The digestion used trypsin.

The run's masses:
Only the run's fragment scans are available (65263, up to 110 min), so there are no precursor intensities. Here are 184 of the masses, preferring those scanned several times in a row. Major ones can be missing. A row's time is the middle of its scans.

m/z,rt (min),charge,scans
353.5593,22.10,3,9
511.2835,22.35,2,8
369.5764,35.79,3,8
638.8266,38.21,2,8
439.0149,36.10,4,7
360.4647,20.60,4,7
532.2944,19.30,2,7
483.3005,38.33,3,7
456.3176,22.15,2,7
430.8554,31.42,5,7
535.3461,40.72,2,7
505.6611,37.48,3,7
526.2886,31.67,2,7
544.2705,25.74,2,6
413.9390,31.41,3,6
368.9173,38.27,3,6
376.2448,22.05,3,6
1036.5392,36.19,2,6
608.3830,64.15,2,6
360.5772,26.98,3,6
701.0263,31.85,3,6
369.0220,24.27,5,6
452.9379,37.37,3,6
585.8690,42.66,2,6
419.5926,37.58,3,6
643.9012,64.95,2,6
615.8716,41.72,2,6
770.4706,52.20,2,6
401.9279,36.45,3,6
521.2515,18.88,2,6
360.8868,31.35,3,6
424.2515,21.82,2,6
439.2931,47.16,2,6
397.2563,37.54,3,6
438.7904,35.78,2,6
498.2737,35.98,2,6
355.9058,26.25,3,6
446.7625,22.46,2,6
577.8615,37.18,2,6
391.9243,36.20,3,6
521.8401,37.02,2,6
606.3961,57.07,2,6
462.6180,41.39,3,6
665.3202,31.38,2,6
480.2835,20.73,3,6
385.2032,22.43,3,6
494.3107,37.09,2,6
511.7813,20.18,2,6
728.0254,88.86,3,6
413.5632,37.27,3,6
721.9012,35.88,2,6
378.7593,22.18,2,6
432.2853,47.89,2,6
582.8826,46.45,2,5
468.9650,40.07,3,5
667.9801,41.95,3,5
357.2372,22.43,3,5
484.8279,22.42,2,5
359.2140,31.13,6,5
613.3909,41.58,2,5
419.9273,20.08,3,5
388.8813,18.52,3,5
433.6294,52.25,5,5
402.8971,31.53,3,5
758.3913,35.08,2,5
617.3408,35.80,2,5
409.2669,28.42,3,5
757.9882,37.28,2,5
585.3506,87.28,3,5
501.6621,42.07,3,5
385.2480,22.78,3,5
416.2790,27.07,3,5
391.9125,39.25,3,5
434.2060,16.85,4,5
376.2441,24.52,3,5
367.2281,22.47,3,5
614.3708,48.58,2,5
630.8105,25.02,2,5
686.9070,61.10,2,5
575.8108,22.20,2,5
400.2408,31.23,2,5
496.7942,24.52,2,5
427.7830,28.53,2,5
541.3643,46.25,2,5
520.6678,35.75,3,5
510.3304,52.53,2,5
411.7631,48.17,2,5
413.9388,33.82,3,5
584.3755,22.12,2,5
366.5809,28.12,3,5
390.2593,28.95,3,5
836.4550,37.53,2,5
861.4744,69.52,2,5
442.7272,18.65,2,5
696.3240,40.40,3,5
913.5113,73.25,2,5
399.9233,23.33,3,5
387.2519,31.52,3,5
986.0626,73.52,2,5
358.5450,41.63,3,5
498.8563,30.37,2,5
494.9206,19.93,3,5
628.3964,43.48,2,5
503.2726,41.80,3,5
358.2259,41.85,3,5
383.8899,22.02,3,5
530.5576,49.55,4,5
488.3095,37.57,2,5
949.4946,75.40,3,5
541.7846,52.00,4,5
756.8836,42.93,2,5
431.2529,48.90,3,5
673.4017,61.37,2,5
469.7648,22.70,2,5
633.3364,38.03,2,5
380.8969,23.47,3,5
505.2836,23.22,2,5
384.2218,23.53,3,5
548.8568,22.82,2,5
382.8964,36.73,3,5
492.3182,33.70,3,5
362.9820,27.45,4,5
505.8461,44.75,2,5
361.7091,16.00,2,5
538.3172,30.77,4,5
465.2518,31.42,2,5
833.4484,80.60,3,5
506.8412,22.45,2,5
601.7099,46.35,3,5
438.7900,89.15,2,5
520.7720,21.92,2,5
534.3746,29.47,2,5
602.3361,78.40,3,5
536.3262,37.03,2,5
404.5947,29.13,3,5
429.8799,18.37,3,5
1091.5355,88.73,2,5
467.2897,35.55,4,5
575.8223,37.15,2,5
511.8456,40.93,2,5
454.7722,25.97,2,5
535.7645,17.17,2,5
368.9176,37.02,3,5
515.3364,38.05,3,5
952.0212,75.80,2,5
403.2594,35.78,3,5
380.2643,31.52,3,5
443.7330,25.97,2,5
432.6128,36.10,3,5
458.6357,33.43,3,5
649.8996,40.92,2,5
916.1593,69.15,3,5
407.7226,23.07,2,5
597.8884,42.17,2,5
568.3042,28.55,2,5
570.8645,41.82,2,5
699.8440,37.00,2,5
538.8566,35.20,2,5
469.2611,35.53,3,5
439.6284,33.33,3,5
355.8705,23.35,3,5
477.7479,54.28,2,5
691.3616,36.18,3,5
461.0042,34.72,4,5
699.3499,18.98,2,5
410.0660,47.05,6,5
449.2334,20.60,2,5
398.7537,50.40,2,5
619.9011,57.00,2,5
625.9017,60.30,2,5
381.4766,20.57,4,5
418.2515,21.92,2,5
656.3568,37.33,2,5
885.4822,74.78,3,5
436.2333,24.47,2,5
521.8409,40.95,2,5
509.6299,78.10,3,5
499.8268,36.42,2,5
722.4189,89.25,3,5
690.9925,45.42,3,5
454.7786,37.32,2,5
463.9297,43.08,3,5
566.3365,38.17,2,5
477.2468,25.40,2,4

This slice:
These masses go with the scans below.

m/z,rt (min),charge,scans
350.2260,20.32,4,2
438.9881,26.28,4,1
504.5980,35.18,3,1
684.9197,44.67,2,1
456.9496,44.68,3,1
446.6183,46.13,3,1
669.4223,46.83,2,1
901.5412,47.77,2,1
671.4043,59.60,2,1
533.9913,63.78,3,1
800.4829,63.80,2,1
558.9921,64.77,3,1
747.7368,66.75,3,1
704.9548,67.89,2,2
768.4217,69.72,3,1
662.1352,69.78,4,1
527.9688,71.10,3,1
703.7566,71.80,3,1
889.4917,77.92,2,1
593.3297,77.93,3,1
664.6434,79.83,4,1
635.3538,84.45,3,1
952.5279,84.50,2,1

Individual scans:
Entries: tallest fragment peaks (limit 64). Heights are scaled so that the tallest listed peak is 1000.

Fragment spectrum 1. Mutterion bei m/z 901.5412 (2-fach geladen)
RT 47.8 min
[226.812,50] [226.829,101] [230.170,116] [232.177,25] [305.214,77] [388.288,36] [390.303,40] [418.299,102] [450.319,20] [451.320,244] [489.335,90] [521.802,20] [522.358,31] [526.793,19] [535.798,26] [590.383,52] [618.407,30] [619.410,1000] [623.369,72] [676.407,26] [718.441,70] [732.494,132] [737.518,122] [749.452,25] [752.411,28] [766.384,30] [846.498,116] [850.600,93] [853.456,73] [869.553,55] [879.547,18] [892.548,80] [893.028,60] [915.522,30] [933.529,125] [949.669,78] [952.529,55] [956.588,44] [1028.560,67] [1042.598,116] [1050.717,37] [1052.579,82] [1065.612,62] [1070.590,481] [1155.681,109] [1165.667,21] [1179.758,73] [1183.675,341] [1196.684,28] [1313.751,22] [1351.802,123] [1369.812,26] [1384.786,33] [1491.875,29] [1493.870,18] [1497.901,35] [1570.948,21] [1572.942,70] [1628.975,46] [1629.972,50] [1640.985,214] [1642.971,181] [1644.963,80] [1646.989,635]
Peptide matches:
  [TMTpro]-LATQQSHIPAK[TMTpro]: very strong, 99%
Peak assignments:
305.214 → tag ion
390.303 → a1+
418.299 → b1+
451.320 → y1+
489.335 → b2+
522.358 → y2+
526.793 → b7-H2O++
535.798 → b7++
590.383 → b3+
619.410 → y3+
718.441 → b4+
732.494 → y4+
846.498 → b5+
869.553 → y5+
893.028 → precursor-NH3++
915.522 → b6-H2O+
933.529 → b6+
956.588 → y6+
1042.598 → a7+
1052.579 → b7-H2O+
1070.590 → b7+
1155.681 → a8+
1165.667 → b8-H2O+
1183.675 → b8+
1313.751 → y9+
1384.786 → y10+
Likely co-fragmented peptide: [TMTpro]-K[TMTpro]IVTEGDK[TMTpro], 2+, precursor 901.56. Ions: y3+ 623.369, y4+ 752.411, b2+ 850.600, y5+ 853.456, b3+ 949.669, y6+ 952.529, b4+ 1050.717, y7+ 1065.612, b5+ 1179.758, b7+ 1351.802

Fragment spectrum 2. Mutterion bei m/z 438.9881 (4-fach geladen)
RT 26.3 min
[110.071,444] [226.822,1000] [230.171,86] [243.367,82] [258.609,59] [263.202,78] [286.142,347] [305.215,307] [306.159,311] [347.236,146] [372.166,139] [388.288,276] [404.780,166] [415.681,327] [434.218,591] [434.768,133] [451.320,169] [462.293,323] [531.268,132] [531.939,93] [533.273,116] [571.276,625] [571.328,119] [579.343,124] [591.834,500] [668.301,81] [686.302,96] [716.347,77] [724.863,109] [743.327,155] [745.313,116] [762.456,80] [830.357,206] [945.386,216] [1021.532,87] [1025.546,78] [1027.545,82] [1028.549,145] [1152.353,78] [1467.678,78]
Peptide matches:
  [TMTpro]-AK[TMTpro]DSGDHQMR: very strong, 99%
Peak assignments:
110.071 → imm(H)
286.142 → y4++
305.215 → tag ion
306.159 → y2+
372.166 → y6++
404.780 → b2++
415.681 → y7++
434.218 → y3+
462.293 → b3++
571.276 → y4+
591.834 → b6++
686.302 → y5+
743.327 → y6+
830.357 → y7+
945.386 → y8+

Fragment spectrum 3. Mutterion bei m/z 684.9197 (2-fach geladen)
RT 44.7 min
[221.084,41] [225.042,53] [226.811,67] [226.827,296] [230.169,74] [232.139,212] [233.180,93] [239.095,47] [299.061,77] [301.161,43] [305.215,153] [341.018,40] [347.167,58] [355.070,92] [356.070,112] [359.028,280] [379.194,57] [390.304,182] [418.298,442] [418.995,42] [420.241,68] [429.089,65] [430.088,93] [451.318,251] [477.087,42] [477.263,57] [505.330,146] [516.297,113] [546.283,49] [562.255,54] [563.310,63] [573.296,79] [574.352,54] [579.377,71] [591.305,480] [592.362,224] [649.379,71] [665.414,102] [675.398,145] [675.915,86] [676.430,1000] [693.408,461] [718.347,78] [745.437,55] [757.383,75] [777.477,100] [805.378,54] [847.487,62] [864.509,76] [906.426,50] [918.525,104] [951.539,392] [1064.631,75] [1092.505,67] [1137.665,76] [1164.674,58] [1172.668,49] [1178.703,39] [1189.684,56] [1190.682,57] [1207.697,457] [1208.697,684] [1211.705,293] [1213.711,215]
Peptide matches:
  [TMTpro]-ISSTPGAK[TMTpro]: very strong, 99%
Peak assignments:
305.215 → tag ion
390.304 → a1+
418.298 → b1+
451.318 → y1+
505.330 → b2+
574.352 → b3-H2O+
579.377 → y3+
592.362 → b3+
665.414 → a4+
675.398 → b4-H2O+
675.915 → precursor-H2O++
676.430 → y4+
693.408 → b4+
777.477 → y5+
847.487 → b6+
864.509 → y6+
918.525 → b7+
951.539 → y7+

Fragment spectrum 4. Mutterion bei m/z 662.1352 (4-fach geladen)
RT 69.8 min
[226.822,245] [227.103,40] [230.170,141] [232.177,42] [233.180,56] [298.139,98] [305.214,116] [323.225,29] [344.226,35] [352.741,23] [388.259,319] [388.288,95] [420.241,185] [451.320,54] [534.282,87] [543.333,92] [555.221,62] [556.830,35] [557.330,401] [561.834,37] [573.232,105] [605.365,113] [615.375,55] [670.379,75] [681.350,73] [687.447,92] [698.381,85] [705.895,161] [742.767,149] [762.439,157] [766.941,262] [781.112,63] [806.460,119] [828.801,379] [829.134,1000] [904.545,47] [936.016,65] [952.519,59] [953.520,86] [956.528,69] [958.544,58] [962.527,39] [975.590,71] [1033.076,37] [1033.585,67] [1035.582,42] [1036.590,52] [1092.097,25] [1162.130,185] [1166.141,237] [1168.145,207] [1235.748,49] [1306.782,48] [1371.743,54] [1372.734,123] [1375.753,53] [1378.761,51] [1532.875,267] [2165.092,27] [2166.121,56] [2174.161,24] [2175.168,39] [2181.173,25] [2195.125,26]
Peptide matches:
  [TMTpro]-DNFK[TMTpro]PEAIFAEAPK[TMTpro]R: very strong, 99%
Peak assignments:
298.139 → PEA internal
305.214 → tag ion
344.226 → y3-NH3++
352.741 → y3++
388.259 → y4++
420.241 → b1+
534.282 → b2+
557.330 → b4++
561.834 → y7++
670.379 → b6++
681.350 → b3+
687.447 → y3-NH3+
705.895 → b7++
742.767 → y14+++
762.439 → b8++
766.941 → y11++
904.545 → y5+
936.016 → b11++
962.527 → b12-H2O++
975.590 → y6+
1235.748 → y8+
1306.782 → y9+
1532.875 → y11+

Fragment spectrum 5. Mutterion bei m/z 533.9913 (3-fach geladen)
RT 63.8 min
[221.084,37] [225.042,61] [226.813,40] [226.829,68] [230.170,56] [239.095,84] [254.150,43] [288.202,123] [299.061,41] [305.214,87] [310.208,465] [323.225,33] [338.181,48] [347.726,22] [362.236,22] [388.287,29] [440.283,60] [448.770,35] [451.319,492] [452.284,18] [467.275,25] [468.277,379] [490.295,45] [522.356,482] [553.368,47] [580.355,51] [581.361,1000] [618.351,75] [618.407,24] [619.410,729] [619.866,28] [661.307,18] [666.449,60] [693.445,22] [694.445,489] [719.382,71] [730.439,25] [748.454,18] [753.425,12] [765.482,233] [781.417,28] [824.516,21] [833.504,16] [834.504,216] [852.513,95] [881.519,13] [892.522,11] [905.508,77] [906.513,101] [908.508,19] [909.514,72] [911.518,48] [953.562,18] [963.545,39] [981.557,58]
Peptide matches:
  [TMTpro]-YLIASEPAK[TMTpro]: very strong, 99%
Peak assignments:
305.214 → tag ion
310.208 → y3++
440.283 → a1+
451.319 → y1+
468.277 → b1+
522.356 → y2+
553.368 → a2+
581.361 → b2+
619.410 → y3+
666.449 → a3+
694.445 → b3+
730.439 → y4-H2O+
748.454 → y4+
765.482 → b4+
824.516 → a5+
834.504 → b5-H2O+
852.513 → b5+
906.513 → y6+
953.562 → a6+
963.545 → b6-H2O+
981.557 → b6+

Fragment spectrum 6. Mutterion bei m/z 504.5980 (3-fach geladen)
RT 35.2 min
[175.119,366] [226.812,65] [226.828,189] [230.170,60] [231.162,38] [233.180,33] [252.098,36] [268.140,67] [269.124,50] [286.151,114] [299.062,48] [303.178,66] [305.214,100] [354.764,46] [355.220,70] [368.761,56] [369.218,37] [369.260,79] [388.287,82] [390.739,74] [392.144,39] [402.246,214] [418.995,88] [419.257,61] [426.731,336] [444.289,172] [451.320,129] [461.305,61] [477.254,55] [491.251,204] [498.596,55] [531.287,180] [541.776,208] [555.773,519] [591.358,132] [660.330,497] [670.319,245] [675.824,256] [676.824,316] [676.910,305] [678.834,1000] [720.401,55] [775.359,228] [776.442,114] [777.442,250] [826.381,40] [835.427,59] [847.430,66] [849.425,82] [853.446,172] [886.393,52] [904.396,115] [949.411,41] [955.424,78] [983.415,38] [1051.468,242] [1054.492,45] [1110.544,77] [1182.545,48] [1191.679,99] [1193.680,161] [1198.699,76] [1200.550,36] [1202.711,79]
Peptide matches:
  [TMTpro]-RFQ[Deamidated]DEEVQR: very strong, 99%
Peak assignments:
175.119 → y1+
231.162 → b1++
286.151 → y2-NH3+
303.178 → y2+
305.214 → tag ion
369.218 → b3++
392.144 → FQ[Deamidated]D internal
402.246 → y3+
426.731 → b4++
491.251 → b5++
498.596 → precursor-H2O+++
531.287 → y4+
555.773 → b6++
591.358 → b2-NH3+
660.330 → y5+
720.401 → b3-NH3+
775.359 → y6+
835.427 → b4-NH3+
886.393 → y7-H2O+
904.396 → y7+
1051.468 → y8+
1110.544 → b6+

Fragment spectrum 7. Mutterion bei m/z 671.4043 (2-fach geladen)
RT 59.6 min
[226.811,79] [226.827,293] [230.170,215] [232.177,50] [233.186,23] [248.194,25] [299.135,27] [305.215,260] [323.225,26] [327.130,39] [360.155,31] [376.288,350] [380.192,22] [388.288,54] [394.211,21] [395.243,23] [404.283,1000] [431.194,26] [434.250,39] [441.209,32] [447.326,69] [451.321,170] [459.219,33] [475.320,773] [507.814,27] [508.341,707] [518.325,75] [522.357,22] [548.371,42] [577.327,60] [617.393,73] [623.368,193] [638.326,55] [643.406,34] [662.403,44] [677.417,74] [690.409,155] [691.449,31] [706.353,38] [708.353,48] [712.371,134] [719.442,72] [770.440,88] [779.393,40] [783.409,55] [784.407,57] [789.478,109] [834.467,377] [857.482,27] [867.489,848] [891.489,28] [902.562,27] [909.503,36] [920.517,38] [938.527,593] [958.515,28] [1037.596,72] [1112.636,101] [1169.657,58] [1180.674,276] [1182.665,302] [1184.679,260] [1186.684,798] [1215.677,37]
Peptide matches:
  [TMTpro]-VAPFDGK[TMTpro]: very strong, 99%
Peak assignments:
305.215 → tag ion
360.155 → PFD internal
376.288 → a1+
404.283 → b1+
431.194 → APFD internal
434.250 → y5++
447.326 → a2+
451.321 → y1+
475.320 → b2+
508.341 → y2+
623.368 → y3+
662.403 → precursor-H2O++
691.449 → a4+
719.442 → b4+
770.440 → y4+
834.467 → b5+
867.489 → y5+
891.489 → b6+
920.517 → y6-H2O+
938.527 → y6+

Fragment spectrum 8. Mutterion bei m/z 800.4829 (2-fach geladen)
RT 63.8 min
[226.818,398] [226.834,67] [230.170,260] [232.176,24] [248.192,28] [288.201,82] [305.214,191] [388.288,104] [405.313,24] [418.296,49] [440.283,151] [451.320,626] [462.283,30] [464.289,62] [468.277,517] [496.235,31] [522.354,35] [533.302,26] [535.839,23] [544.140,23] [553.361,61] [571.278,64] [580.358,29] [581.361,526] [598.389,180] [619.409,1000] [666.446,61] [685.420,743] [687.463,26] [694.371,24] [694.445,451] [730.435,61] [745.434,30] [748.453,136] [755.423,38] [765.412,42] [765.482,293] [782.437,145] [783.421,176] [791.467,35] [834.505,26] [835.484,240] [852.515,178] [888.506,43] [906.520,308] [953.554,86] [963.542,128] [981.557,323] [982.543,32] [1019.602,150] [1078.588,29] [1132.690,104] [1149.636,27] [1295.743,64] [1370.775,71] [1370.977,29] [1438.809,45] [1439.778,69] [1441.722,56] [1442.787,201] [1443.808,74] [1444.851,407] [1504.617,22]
Same neutral mass as scan 5, in a different charge state and at about the same time. Shared peaks include scan 5's b4+, b5+, b6+, y1+, y2+, y3+, y4+ and y6+.
Peptide matches:
  [TMTpro]-YLIASEPAK[TMTpro]: very strong, 99%
Peak assignments:
305.214 → tag ion
440.283 → a1+
451.320 → y1+
468.277 → b1+
522.354 → y2+
553.361 → a2+
581.361 → b2+
619.409 → y3+
666.446 → a3+
694.445 → b3+
730.435 → y4-H2O+
748.453 → y4+
765.482 → b4+
834.505 → b5-H2O+
835.484 → y5+
852.515 → b5+
888.506 → y6-H2O+
906.520 → y6+
963.542 → b6-H2O+
981.557 → b6+
1019.602 → y7+
1132.690 → y8+

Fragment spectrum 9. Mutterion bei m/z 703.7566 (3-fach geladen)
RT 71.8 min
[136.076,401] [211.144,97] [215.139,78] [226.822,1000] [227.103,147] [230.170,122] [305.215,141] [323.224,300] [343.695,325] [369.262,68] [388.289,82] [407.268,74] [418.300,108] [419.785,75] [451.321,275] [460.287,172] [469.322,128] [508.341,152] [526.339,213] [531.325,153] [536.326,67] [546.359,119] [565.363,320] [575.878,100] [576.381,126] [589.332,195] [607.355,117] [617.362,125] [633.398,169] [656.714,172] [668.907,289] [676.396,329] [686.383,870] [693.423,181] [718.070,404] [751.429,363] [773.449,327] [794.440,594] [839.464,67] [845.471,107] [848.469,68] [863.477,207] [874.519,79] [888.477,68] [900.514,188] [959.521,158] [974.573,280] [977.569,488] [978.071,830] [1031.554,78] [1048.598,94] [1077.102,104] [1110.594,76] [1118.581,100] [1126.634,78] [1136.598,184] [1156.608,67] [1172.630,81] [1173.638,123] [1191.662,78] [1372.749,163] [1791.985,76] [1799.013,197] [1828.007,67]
Peptide matches:
  [TMTpro]-K[TMTpro]TVNVADIESVVAR: strong, 90%
Peak assignments:
305.215 → tag ion
369.262 → b1++
419.785 → b2++
469.322 → b3++
526.339 → b4++
531.325 → y5+
575.878 → b5++
576.381 → b5++ isotope
668.907 → b7++
773.449 → y7+
874.519 → b11-NH3++
888.477 → y8+
959.521 → y9+
1172.630 → y11+
1372.749 → y13+
Likely co-fragmented peptide: [TMTpro]-IQTESWSPLAQGGK[TMTpro], 3+, precursor 704.06. Ions: y1+ 451.321, y2+ 508.341, b2+ 546.359, y3+ 565.363, y4+ 693.423, b5+ 863.477, b7+ 1136.598

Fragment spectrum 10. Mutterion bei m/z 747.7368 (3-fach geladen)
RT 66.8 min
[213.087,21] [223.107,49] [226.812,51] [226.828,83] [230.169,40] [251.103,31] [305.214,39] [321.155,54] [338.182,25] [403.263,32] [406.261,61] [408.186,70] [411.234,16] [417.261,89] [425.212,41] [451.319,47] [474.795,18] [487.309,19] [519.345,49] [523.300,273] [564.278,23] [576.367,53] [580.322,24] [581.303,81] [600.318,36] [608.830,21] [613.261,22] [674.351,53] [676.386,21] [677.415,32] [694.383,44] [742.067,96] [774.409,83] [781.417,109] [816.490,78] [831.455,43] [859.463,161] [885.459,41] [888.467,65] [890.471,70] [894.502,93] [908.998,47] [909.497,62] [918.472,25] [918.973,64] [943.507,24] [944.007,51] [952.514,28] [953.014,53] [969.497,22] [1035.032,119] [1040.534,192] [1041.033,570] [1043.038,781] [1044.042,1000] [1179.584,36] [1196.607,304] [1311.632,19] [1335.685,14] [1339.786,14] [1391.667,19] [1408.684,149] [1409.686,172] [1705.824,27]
Peptide matches:
  [TMTpro]-TIGTRPDNGMLSLGVSYR: very strong, 99%
Peak assignments:
305.214 → tag ion
321.155 → y2-NH3+
338.182 → y2+
406.261 → b1+
408.186 → y3-NH3+
417.261 → b5++
425.212 → y3+
519.345 → b2+
523.300 → b7++
564.278 → y5-NH3+
576.367 → b3+
580.322 → b8++
581.303 → y5+
600.318 → b9-NH3++
608.830 → b9++
674.351 → b10++
677.415 → b4+
694.383 → y6+
742.067 → precursor-NH3+++
774.409 → b12++
781.417 → y7+
816.490 → b5-NH3+
859.463 → b14++
894.502 → y8+
908.998 → b15++
909.497 → b15++ isotope
918.472 → y17++
943.507 → b16-H2O++
944.007 → b16-NH3++
952.514 → b16++
953.014 → b16++ isotope
1179.584 → y11-NH3+
1196.607 → y11+
1311.632 → y12+
1391.667 → y13-NH3+
1408.684 → y13+
1409.686 → y13+ isotope
1705.824 → y16-NH3+

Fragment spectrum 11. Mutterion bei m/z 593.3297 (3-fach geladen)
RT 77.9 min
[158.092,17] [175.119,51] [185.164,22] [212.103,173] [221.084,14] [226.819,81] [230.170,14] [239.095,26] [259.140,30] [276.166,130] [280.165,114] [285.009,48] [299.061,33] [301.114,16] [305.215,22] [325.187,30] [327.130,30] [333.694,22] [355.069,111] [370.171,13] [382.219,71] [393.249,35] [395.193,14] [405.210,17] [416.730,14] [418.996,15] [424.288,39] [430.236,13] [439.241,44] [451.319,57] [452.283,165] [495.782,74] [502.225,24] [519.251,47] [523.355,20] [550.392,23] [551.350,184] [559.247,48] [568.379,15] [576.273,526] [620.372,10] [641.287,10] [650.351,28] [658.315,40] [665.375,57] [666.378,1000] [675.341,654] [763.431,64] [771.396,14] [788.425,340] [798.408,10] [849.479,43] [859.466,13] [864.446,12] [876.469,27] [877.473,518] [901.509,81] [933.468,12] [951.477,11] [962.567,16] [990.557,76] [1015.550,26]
Peptide matches:
  [TMTpro]-FVDPNLLVGNETR: very strong, 99%
Peak assignments:
158.092 → y1-NH3+
175.119 → y1+
212.103 → PN internal
259.140 → y2-NH3+
276.166 → y2+
301.114 → GNE internal
305.215 → tag ion
325.187 → PNL internal
327.130 → DPN internal
405.210 → y3+
424.288 → a1+
452.283 → b1+
502.225 → y4-NH3+
519.251 → y4+
523.355 → a2+
551.350 → b2+
559.247 → y5-NH3+
576.273 → y5+
658.315 → y6-NH3+
666.378 → b3+
675.341 → y6+
763.431 → b4+
771.396 → y7-NH3+
788.425 → y7+
849.479 → a5+
859.466 → b5-H2O+
877.473 → b5+
901.509 → y8+
962.567 → a6+
990.557 → b6+
1015.550 → y9+

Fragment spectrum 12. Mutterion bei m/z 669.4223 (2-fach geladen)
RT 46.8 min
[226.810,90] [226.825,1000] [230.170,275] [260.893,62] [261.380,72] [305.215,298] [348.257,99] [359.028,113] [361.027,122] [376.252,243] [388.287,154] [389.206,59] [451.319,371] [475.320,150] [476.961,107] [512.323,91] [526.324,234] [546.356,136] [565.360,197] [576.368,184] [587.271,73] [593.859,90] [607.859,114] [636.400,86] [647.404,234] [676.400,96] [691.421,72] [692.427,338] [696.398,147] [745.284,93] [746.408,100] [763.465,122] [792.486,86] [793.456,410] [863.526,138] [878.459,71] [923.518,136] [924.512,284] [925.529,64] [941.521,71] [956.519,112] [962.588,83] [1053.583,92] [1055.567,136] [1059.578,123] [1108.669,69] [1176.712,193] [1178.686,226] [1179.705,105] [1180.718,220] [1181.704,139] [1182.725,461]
Peptide matches:
  [TMTpro]-AVAGVANK[TMTpro]: very strong, 99%
Peak assignments:
305.215 → tag ion
348.257 → a1+
376.252 → b1+
451.319 → y1+
475.320 → b2+
546.356 → b3+
565.360 → y2+
636.400 → y3+
792.486 → y5+
863.526 → y6+
962.588 → y7+
Likely co-fragmented peptide: [TMTpro]-ASLAPGSK[TMTpro], 2+, precursor 669.91. Ions: b3+ 576.368, b4+ 647.404, y4+ 692.427, y5+ 763.465

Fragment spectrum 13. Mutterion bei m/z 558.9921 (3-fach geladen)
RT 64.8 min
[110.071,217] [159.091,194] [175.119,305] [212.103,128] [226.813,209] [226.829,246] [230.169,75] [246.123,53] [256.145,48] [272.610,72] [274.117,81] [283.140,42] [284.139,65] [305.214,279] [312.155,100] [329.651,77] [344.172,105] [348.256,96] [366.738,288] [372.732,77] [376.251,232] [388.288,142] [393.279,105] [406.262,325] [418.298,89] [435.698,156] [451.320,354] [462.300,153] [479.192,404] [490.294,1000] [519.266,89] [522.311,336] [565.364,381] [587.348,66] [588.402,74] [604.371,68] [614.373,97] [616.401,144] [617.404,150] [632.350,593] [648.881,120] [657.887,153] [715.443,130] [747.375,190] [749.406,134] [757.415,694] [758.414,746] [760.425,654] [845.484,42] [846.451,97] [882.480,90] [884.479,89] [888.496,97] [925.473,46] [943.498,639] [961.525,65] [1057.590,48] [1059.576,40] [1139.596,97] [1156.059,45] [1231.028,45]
Peptide matches:
  [TMTpro]-TLGRPVDIASWR: very strong, 99%
Peak assignments:
159.091 → imm(W)
175.119 → y1+
305.214 → tag ion
312.155 → PVD internal
344.172 → y2-NH3+
366.738 → b4++
406.262 → b1+
519.266 → y4+
522.311 → b7++
614.373 → b9++
632.350 → y5+
648.881 → b10-H2O++
657.887 → b10++
715.443 → b4-NH3+
747.375 → y6+
846.451 → y7+
943.498 → y8+
1139.596 → y10-NH3+

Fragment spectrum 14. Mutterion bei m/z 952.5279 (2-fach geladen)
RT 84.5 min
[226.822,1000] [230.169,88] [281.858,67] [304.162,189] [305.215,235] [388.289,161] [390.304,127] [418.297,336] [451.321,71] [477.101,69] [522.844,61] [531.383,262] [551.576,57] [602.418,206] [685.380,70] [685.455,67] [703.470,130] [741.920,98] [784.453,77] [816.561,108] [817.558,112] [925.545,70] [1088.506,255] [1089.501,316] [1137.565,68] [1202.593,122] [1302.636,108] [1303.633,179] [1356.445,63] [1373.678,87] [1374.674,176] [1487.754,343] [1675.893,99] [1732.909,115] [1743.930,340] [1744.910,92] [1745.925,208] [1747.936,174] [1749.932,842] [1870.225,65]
Peptide matches:
  [TMTpro]-LLATLPANEMLEER: strong, 90%
Peak assignments:
304.162 → y2+
305.215 → tag ion
390.304 → a1+
418.297 → b1+
531.383 → b2+
602.418 → b3+
685.455 → b4-H2O+
703.470 → b4+
816.561 → b5+
817.558 → b5+ isotope
1088.506 → y9+
1089.501 → y9+ isotope
1302.636 → y11+
1373.678 → y12+

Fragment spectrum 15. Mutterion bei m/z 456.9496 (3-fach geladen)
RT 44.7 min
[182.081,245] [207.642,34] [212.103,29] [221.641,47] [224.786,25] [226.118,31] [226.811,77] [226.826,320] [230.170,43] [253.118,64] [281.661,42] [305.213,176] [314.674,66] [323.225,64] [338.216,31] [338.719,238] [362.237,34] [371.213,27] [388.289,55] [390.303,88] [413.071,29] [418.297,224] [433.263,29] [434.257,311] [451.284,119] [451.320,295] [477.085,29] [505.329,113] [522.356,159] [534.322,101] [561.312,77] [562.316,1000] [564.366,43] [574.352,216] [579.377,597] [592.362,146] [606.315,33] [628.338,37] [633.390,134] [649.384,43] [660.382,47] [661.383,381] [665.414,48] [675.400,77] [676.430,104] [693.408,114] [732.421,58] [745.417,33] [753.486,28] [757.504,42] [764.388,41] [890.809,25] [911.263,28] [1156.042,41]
The same neutral mass as scan 3, at another charge and at about the same time. Shared peaks include scan 3's b1+, b2+, b3+, b4+, y1+, y3+ and y4+.
Peptide matches:
  [TMTpro]-ISSTPGAK[TMTpro]: very strong, 99%
Peak assignments:
226.118 → PGA internal
305.213 → tag ion
338.719 → y4++
390.303 → a1+
418.297 → b1+
451.320 → y1+
505.329 → b2+
522.356 → y2+
564.366 → a3+
574.352 → b3-H2O+
579.377 → y3+
592.362 → b3+
665.414 → a4+
675.400 → b4-H2O+
676.430 → y4+
693.408 → b4+

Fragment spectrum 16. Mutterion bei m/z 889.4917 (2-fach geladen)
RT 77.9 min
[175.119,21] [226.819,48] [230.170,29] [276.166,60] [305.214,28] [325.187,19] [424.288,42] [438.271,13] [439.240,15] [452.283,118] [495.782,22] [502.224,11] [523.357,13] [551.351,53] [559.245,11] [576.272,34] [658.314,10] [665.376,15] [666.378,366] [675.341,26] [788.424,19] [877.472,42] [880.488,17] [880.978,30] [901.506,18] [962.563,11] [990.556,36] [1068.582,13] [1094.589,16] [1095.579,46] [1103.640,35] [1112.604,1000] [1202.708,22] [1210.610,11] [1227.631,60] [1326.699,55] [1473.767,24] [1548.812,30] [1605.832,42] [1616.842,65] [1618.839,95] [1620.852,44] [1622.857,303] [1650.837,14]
Same neutral mass as scan 11, at another charge and at about the same time. The peaks in common include scan 11's b5+, b6+, y1+, y2+, y5+, y6+, y7+ and y8+.
Peptide matches:
  [TMTpro]-FVDPNLLVGNETR: very strong, 99%
Peak assignments:
175.119 → y1+
276.166 → y2+
305.214 → tag ion
325.187 → PNL internal
424.288 → a1+
438.271 → PNLL internal
452.283 → b1+
502.224 → y4-NH3+
523.357 → a2+
551.351 → b2+
559.245 → y5-NH3+
576.272 → y5+
658.314 → y6-NH3+
666.378 → b3+
675.341 → y6+
788.424 → y7+
877.472 → b5+
880.488 → precursor-H2O++
880.978 → precursor-NH3++
901.506 → y8+
962.563 → a6+
990.556 → b6+
1094.589 → y10-H2O+
1095.579 → y10-NH3+
1103.640 → b7+
1112.604 → y10+
1202.708 → b8+
1210.610 → y11-NH3+
1227.631 → y11+
1326.699 → y12+

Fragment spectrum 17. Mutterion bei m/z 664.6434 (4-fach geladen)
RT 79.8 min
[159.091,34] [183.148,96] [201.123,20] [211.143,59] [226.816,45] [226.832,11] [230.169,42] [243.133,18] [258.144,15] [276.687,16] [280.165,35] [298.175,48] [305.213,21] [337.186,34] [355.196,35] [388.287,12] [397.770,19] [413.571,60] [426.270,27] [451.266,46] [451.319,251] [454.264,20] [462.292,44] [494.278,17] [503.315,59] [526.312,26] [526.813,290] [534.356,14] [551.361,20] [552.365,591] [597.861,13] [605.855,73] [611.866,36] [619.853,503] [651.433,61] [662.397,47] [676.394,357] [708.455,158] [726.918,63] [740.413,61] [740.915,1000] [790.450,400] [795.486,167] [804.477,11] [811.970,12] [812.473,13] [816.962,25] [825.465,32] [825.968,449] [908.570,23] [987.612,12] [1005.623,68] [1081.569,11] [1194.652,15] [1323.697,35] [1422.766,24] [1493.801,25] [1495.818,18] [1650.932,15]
Peptide matches:
  [TMTpro]-GK[TMTpro]EEWIEVAPLSGVTK[TMTpro]: very strong, 99%
Peak assignments:
159.091 → imm(W)
183.148 → PL-CO internal
201.123 → LS internal
211.143 → PL internal
243.133 → IE internal
258.144 → LSG internal
276.687 → y2++
280.165 → PLS-H2O internal
298.175 → PLS internal
305.213 → tag ion
355.196 → PLSG internal
397.770 → b2++
451.319 → y1+
454.264 → PLSGV internal
462.292 → b3++
503.315 → y7++
526.813 → b4++
534.356 → y2-H2O+
552.365 → y2+
619.853 → b5++
651.433 → y3+
676.394 → b6++
708.455 → y4+
740.915 → b7++
790.450 → b8++
795.486 → y5+
816.962 → b9-H2O++
825.968 → b9++
908.570 → y6+
987.612 → y7-H2O+
1005.623 → y7+
1650.932 → b9+

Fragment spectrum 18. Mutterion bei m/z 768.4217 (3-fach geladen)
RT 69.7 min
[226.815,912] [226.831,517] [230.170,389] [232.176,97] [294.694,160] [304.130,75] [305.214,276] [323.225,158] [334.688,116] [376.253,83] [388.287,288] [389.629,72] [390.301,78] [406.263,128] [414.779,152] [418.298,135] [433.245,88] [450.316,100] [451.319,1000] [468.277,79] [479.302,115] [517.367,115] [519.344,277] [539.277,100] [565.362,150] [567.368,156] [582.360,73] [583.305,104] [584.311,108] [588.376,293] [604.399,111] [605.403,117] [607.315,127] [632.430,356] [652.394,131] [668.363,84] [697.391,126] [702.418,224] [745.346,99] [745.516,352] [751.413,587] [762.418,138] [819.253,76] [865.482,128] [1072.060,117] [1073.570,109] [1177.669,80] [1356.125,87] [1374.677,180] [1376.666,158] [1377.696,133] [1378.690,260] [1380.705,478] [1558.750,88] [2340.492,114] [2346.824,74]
Peptide matches:
  [TMTpro]-TIILTEDSNFYNHK[TMTpro]: very strong, 99%
Peak assignments:
294.694 → y2++
305.214 → tag ion
406.263 → b1+
433.245 → y4++
451.319 → y1+
519.344 → b2+
588.376 → y2+
607.315 → y7++
632.430 → b3+
702.418 → y3+
745.516 → b4+
762.418 → precursor-H2O+++
865.482 → y4+
1177.669 → b8+
1558.750 → y10+

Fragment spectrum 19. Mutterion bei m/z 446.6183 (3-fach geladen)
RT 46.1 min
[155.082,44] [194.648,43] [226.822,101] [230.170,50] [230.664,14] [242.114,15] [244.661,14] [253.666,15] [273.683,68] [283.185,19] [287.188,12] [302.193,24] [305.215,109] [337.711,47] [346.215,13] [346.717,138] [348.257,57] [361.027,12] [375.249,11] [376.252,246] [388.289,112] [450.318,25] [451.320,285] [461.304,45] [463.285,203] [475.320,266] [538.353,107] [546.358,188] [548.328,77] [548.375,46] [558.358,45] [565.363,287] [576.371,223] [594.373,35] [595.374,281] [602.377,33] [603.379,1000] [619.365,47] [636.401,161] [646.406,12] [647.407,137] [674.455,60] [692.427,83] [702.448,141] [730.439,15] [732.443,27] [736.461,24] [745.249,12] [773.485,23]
The same neutral mass as scan 12, at another charge. The peaks in common include scan 12's b1+, b2+, b3+, y1+, y2+ and y3+.
Peptide matches:
  [TMTpro]-AVAGVANK[TMTpro]: very strong, 99%
Peak assignments:
283.185 → y2++
305.215 → tag ion
348.257 → a1+
376.252 → b1+
451.320 → y1+
475.320 → b2+
546.358 → b3+
565.363 → y2+
603.379 → b4+
636.401 → y3+
674.455 → a5+
702.448 → b5+
773.485 → b6+

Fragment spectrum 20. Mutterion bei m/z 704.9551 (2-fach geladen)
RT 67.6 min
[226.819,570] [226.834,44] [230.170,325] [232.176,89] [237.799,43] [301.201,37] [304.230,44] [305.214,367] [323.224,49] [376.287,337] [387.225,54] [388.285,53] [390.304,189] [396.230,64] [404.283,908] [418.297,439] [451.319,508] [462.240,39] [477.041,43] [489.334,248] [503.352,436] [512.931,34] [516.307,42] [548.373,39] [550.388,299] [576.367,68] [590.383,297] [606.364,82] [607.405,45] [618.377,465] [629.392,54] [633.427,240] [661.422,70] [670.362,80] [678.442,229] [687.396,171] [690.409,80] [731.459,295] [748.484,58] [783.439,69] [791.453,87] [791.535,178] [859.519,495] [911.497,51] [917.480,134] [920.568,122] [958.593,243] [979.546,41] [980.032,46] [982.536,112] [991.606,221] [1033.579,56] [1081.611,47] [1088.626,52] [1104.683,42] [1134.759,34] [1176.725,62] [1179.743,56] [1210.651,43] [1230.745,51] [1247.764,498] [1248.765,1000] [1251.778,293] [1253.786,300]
Peptide matches:
  [TMTpro]-LAELQVK[TMTpro]: very strong, 99%
Peak assignments:
305.214 → tag ion
390.304 → a1+
418.297 → b1+
451.319 → y1+
489.334 → b2+
550.388 → y2+
590.383 → a3+
618.377 → b3+
661.422 → y3-NH3+
678.442 → y3+
731.459 → b4+
791.535 → y4+
859.519 → b5+
920.568 → y5+
958.593 → b6+
991.606 → y6+

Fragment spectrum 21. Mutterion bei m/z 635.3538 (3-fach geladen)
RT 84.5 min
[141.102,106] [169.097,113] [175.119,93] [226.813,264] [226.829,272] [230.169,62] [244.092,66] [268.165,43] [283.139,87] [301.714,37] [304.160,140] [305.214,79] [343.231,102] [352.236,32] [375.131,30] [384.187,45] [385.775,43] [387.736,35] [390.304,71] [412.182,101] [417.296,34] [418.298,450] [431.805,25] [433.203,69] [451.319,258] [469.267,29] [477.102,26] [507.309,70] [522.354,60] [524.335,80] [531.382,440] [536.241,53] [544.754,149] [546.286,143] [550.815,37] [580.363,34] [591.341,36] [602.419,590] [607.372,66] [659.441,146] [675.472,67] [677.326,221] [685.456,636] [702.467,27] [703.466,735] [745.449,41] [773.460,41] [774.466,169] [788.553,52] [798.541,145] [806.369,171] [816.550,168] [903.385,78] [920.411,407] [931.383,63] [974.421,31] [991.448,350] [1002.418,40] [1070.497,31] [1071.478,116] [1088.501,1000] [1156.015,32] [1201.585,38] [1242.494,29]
The same neutral mass as scan 14, at another charge and at about the same time. Recurring here: scan 14's b1+, b2+, b3+, b4+, b5+, y2+ and y9+.
Peptide matches:
  [TMTpro]-LLATLPANEMLEER: very strong, 99%
Peak assignments:
141.102 → PA-CO internal
169.097 → PA internal
175.119 → y1+
244.092 → NE internal
283.139 → PAN internal
304.160 → y2+
305.214 → tag ion
375.131 → NEM internal
390.304 → a1+
412.182 → PANE internal
418.298 → b1+
433.203 → y3+
531.382 → b2+
536.241 → y9-NH3++
544.754 → y9++
546.286 → y4+
602.419 → b3+
675.472 → a4+
677.326 → y5+
685.456 → b4-H2O+
703.466 → b4+
788.553 → a5+
798.541 → b5-H2O+
806.369 → y6+
816.550 → b5+
903.385 → y7-NH3+
920.411 → y7+
974.421 → y8-NH3+
991.448 → y8+
1070.497 → y9-H2O+
1071.478 → y9-NH3+
1088.501 → y9+
1201.585 → y10+

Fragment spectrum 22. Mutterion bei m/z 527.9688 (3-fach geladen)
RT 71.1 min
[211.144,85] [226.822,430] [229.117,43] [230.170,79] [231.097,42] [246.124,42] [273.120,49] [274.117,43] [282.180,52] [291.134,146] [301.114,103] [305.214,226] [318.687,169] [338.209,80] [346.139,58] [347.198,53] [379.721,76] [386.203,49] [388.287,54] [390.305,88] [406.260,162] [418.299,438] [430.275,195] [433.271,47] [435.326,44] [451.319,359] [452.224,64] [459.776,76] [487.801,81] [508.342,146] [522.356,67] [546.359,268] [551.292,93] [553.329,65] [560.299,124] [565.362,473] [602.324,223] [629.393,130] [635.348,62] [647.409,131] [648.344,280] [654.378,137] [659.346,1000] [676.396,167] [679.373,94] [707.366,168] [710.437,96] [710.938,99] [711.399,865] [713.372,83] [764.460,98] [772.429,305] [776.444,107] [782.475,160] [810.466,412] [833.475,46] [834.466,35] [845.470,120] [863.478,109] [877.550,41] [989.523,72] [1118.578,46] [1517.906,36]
Peptide matches:
  [TMTpro]-TFTGVLGGDAIAR: very strong, 99%
Peak assignments:
301.114 → GGDA internal
305.214 → tag ion
406.260 → b1+
430.275 → y4+
553.329 → b2+
602.324 → y6+
654.378 → b3+
659.346 → y7+
711.399 → b4+
772.429 → y8+
782.475 → a5+
810.466 → b5+
Likely co-fragmented peptide: [TMTpro]-IQTESWSPLAQGGK[TMTpro], 4+, precursor 528.30. Ions: y1+ 451.319, y2+ 508.342, b2+ 546.359, y3+ 565.362, y5+ 764.460, b4+ 776.444, b5+ 863.478

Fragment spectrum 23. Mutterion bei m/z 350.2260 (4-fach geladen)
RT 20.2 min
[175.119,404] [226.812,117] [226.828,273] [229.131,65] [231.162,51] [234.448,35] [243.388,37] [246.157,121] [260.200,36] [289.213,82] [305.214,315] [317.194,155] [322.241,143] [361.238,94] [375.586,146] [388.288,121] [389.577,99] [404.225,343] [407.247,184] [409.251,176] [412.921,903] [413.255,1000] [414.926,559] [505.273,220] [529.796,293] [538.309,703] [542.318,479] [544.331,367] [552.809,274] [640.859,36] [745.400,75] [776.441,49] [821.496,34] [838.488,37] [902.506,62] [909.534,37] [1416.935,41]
Peptide matches:
  [TMTpro]-RK[TMTpro]TSAAR: very strong, 99%
Peak assignments:
175.119 → y1+
229.131 → y2-NH3+
231.162 → b1++
246.157 → y2+
305.214 → tag ion
317.194 → y3+
361.238 → b4+++
404.225 → y4+
505.273 → y5+

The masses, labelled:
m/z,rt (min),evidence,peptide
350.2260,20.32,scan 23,[TMTpro]-RK[TMTpro]TSAAR
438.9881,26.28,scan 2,[TMTpro]-AK[TMTpro]DSGDHQMR
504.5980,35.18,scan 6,[TMTpro]-RFQ[Deamidated]DEEVQR
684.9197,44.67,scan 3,[TMTpro]-ISSTPGAK[TMTpro]
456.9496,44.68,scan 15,[TMTpro]-ISSTPGAK[TMTpro]
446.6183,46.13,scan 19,[TMTpro]-AVAGVANK[TMTpro]
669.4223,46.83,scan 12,[TMTpro]-AVAGVANK[TMTpro]
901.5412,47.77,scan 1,[TMTpro]-LATQQSHIPAK[TMTpro]
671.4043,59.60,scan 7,[TMTpro]-VAPFDGK[TMTpro]
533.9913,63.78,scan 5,[TMTpro]-YLIASEPAK[TMTpro]
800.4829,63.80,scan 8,[TMTpro]-YLIASEPAK[TMTpro]
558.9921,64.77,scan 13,[TMTpro]-TLGRPVDIASWR
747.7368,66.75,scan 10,[TMTpro]-TIGTRPDNGMLSLGVSYR
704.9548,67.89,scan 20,[TMTpro]-LAELQVK[TMTpro]
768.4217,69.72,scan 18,[TMTpro]-TIILTEDSNFYNHK[TMTpro]
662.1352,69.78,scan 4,[TMTpro]-DNFK[TMTpro]PEAIFAEAPK[TMTpro]R
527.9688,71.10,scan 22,[TMTpro]-TFTGVLGGDAIAR
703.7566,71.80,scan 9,[TMTpro]-K[TMTpro]TVNVADIESVVAR
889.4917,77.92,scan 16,[TMTpro]-FVDPNLLVGNETR
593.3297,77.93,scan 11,[TMTpro]-FVDPNLLVGNETR
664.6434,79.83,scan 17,[TMTpro]-GK[TMTpro]EEWIEVAPLSGVTK[TMTpro]
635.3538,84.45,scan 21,[TMTpro]-LLATLPANEMLEER
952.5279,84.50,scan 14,[TMTpro]-LLATLPANEMLEER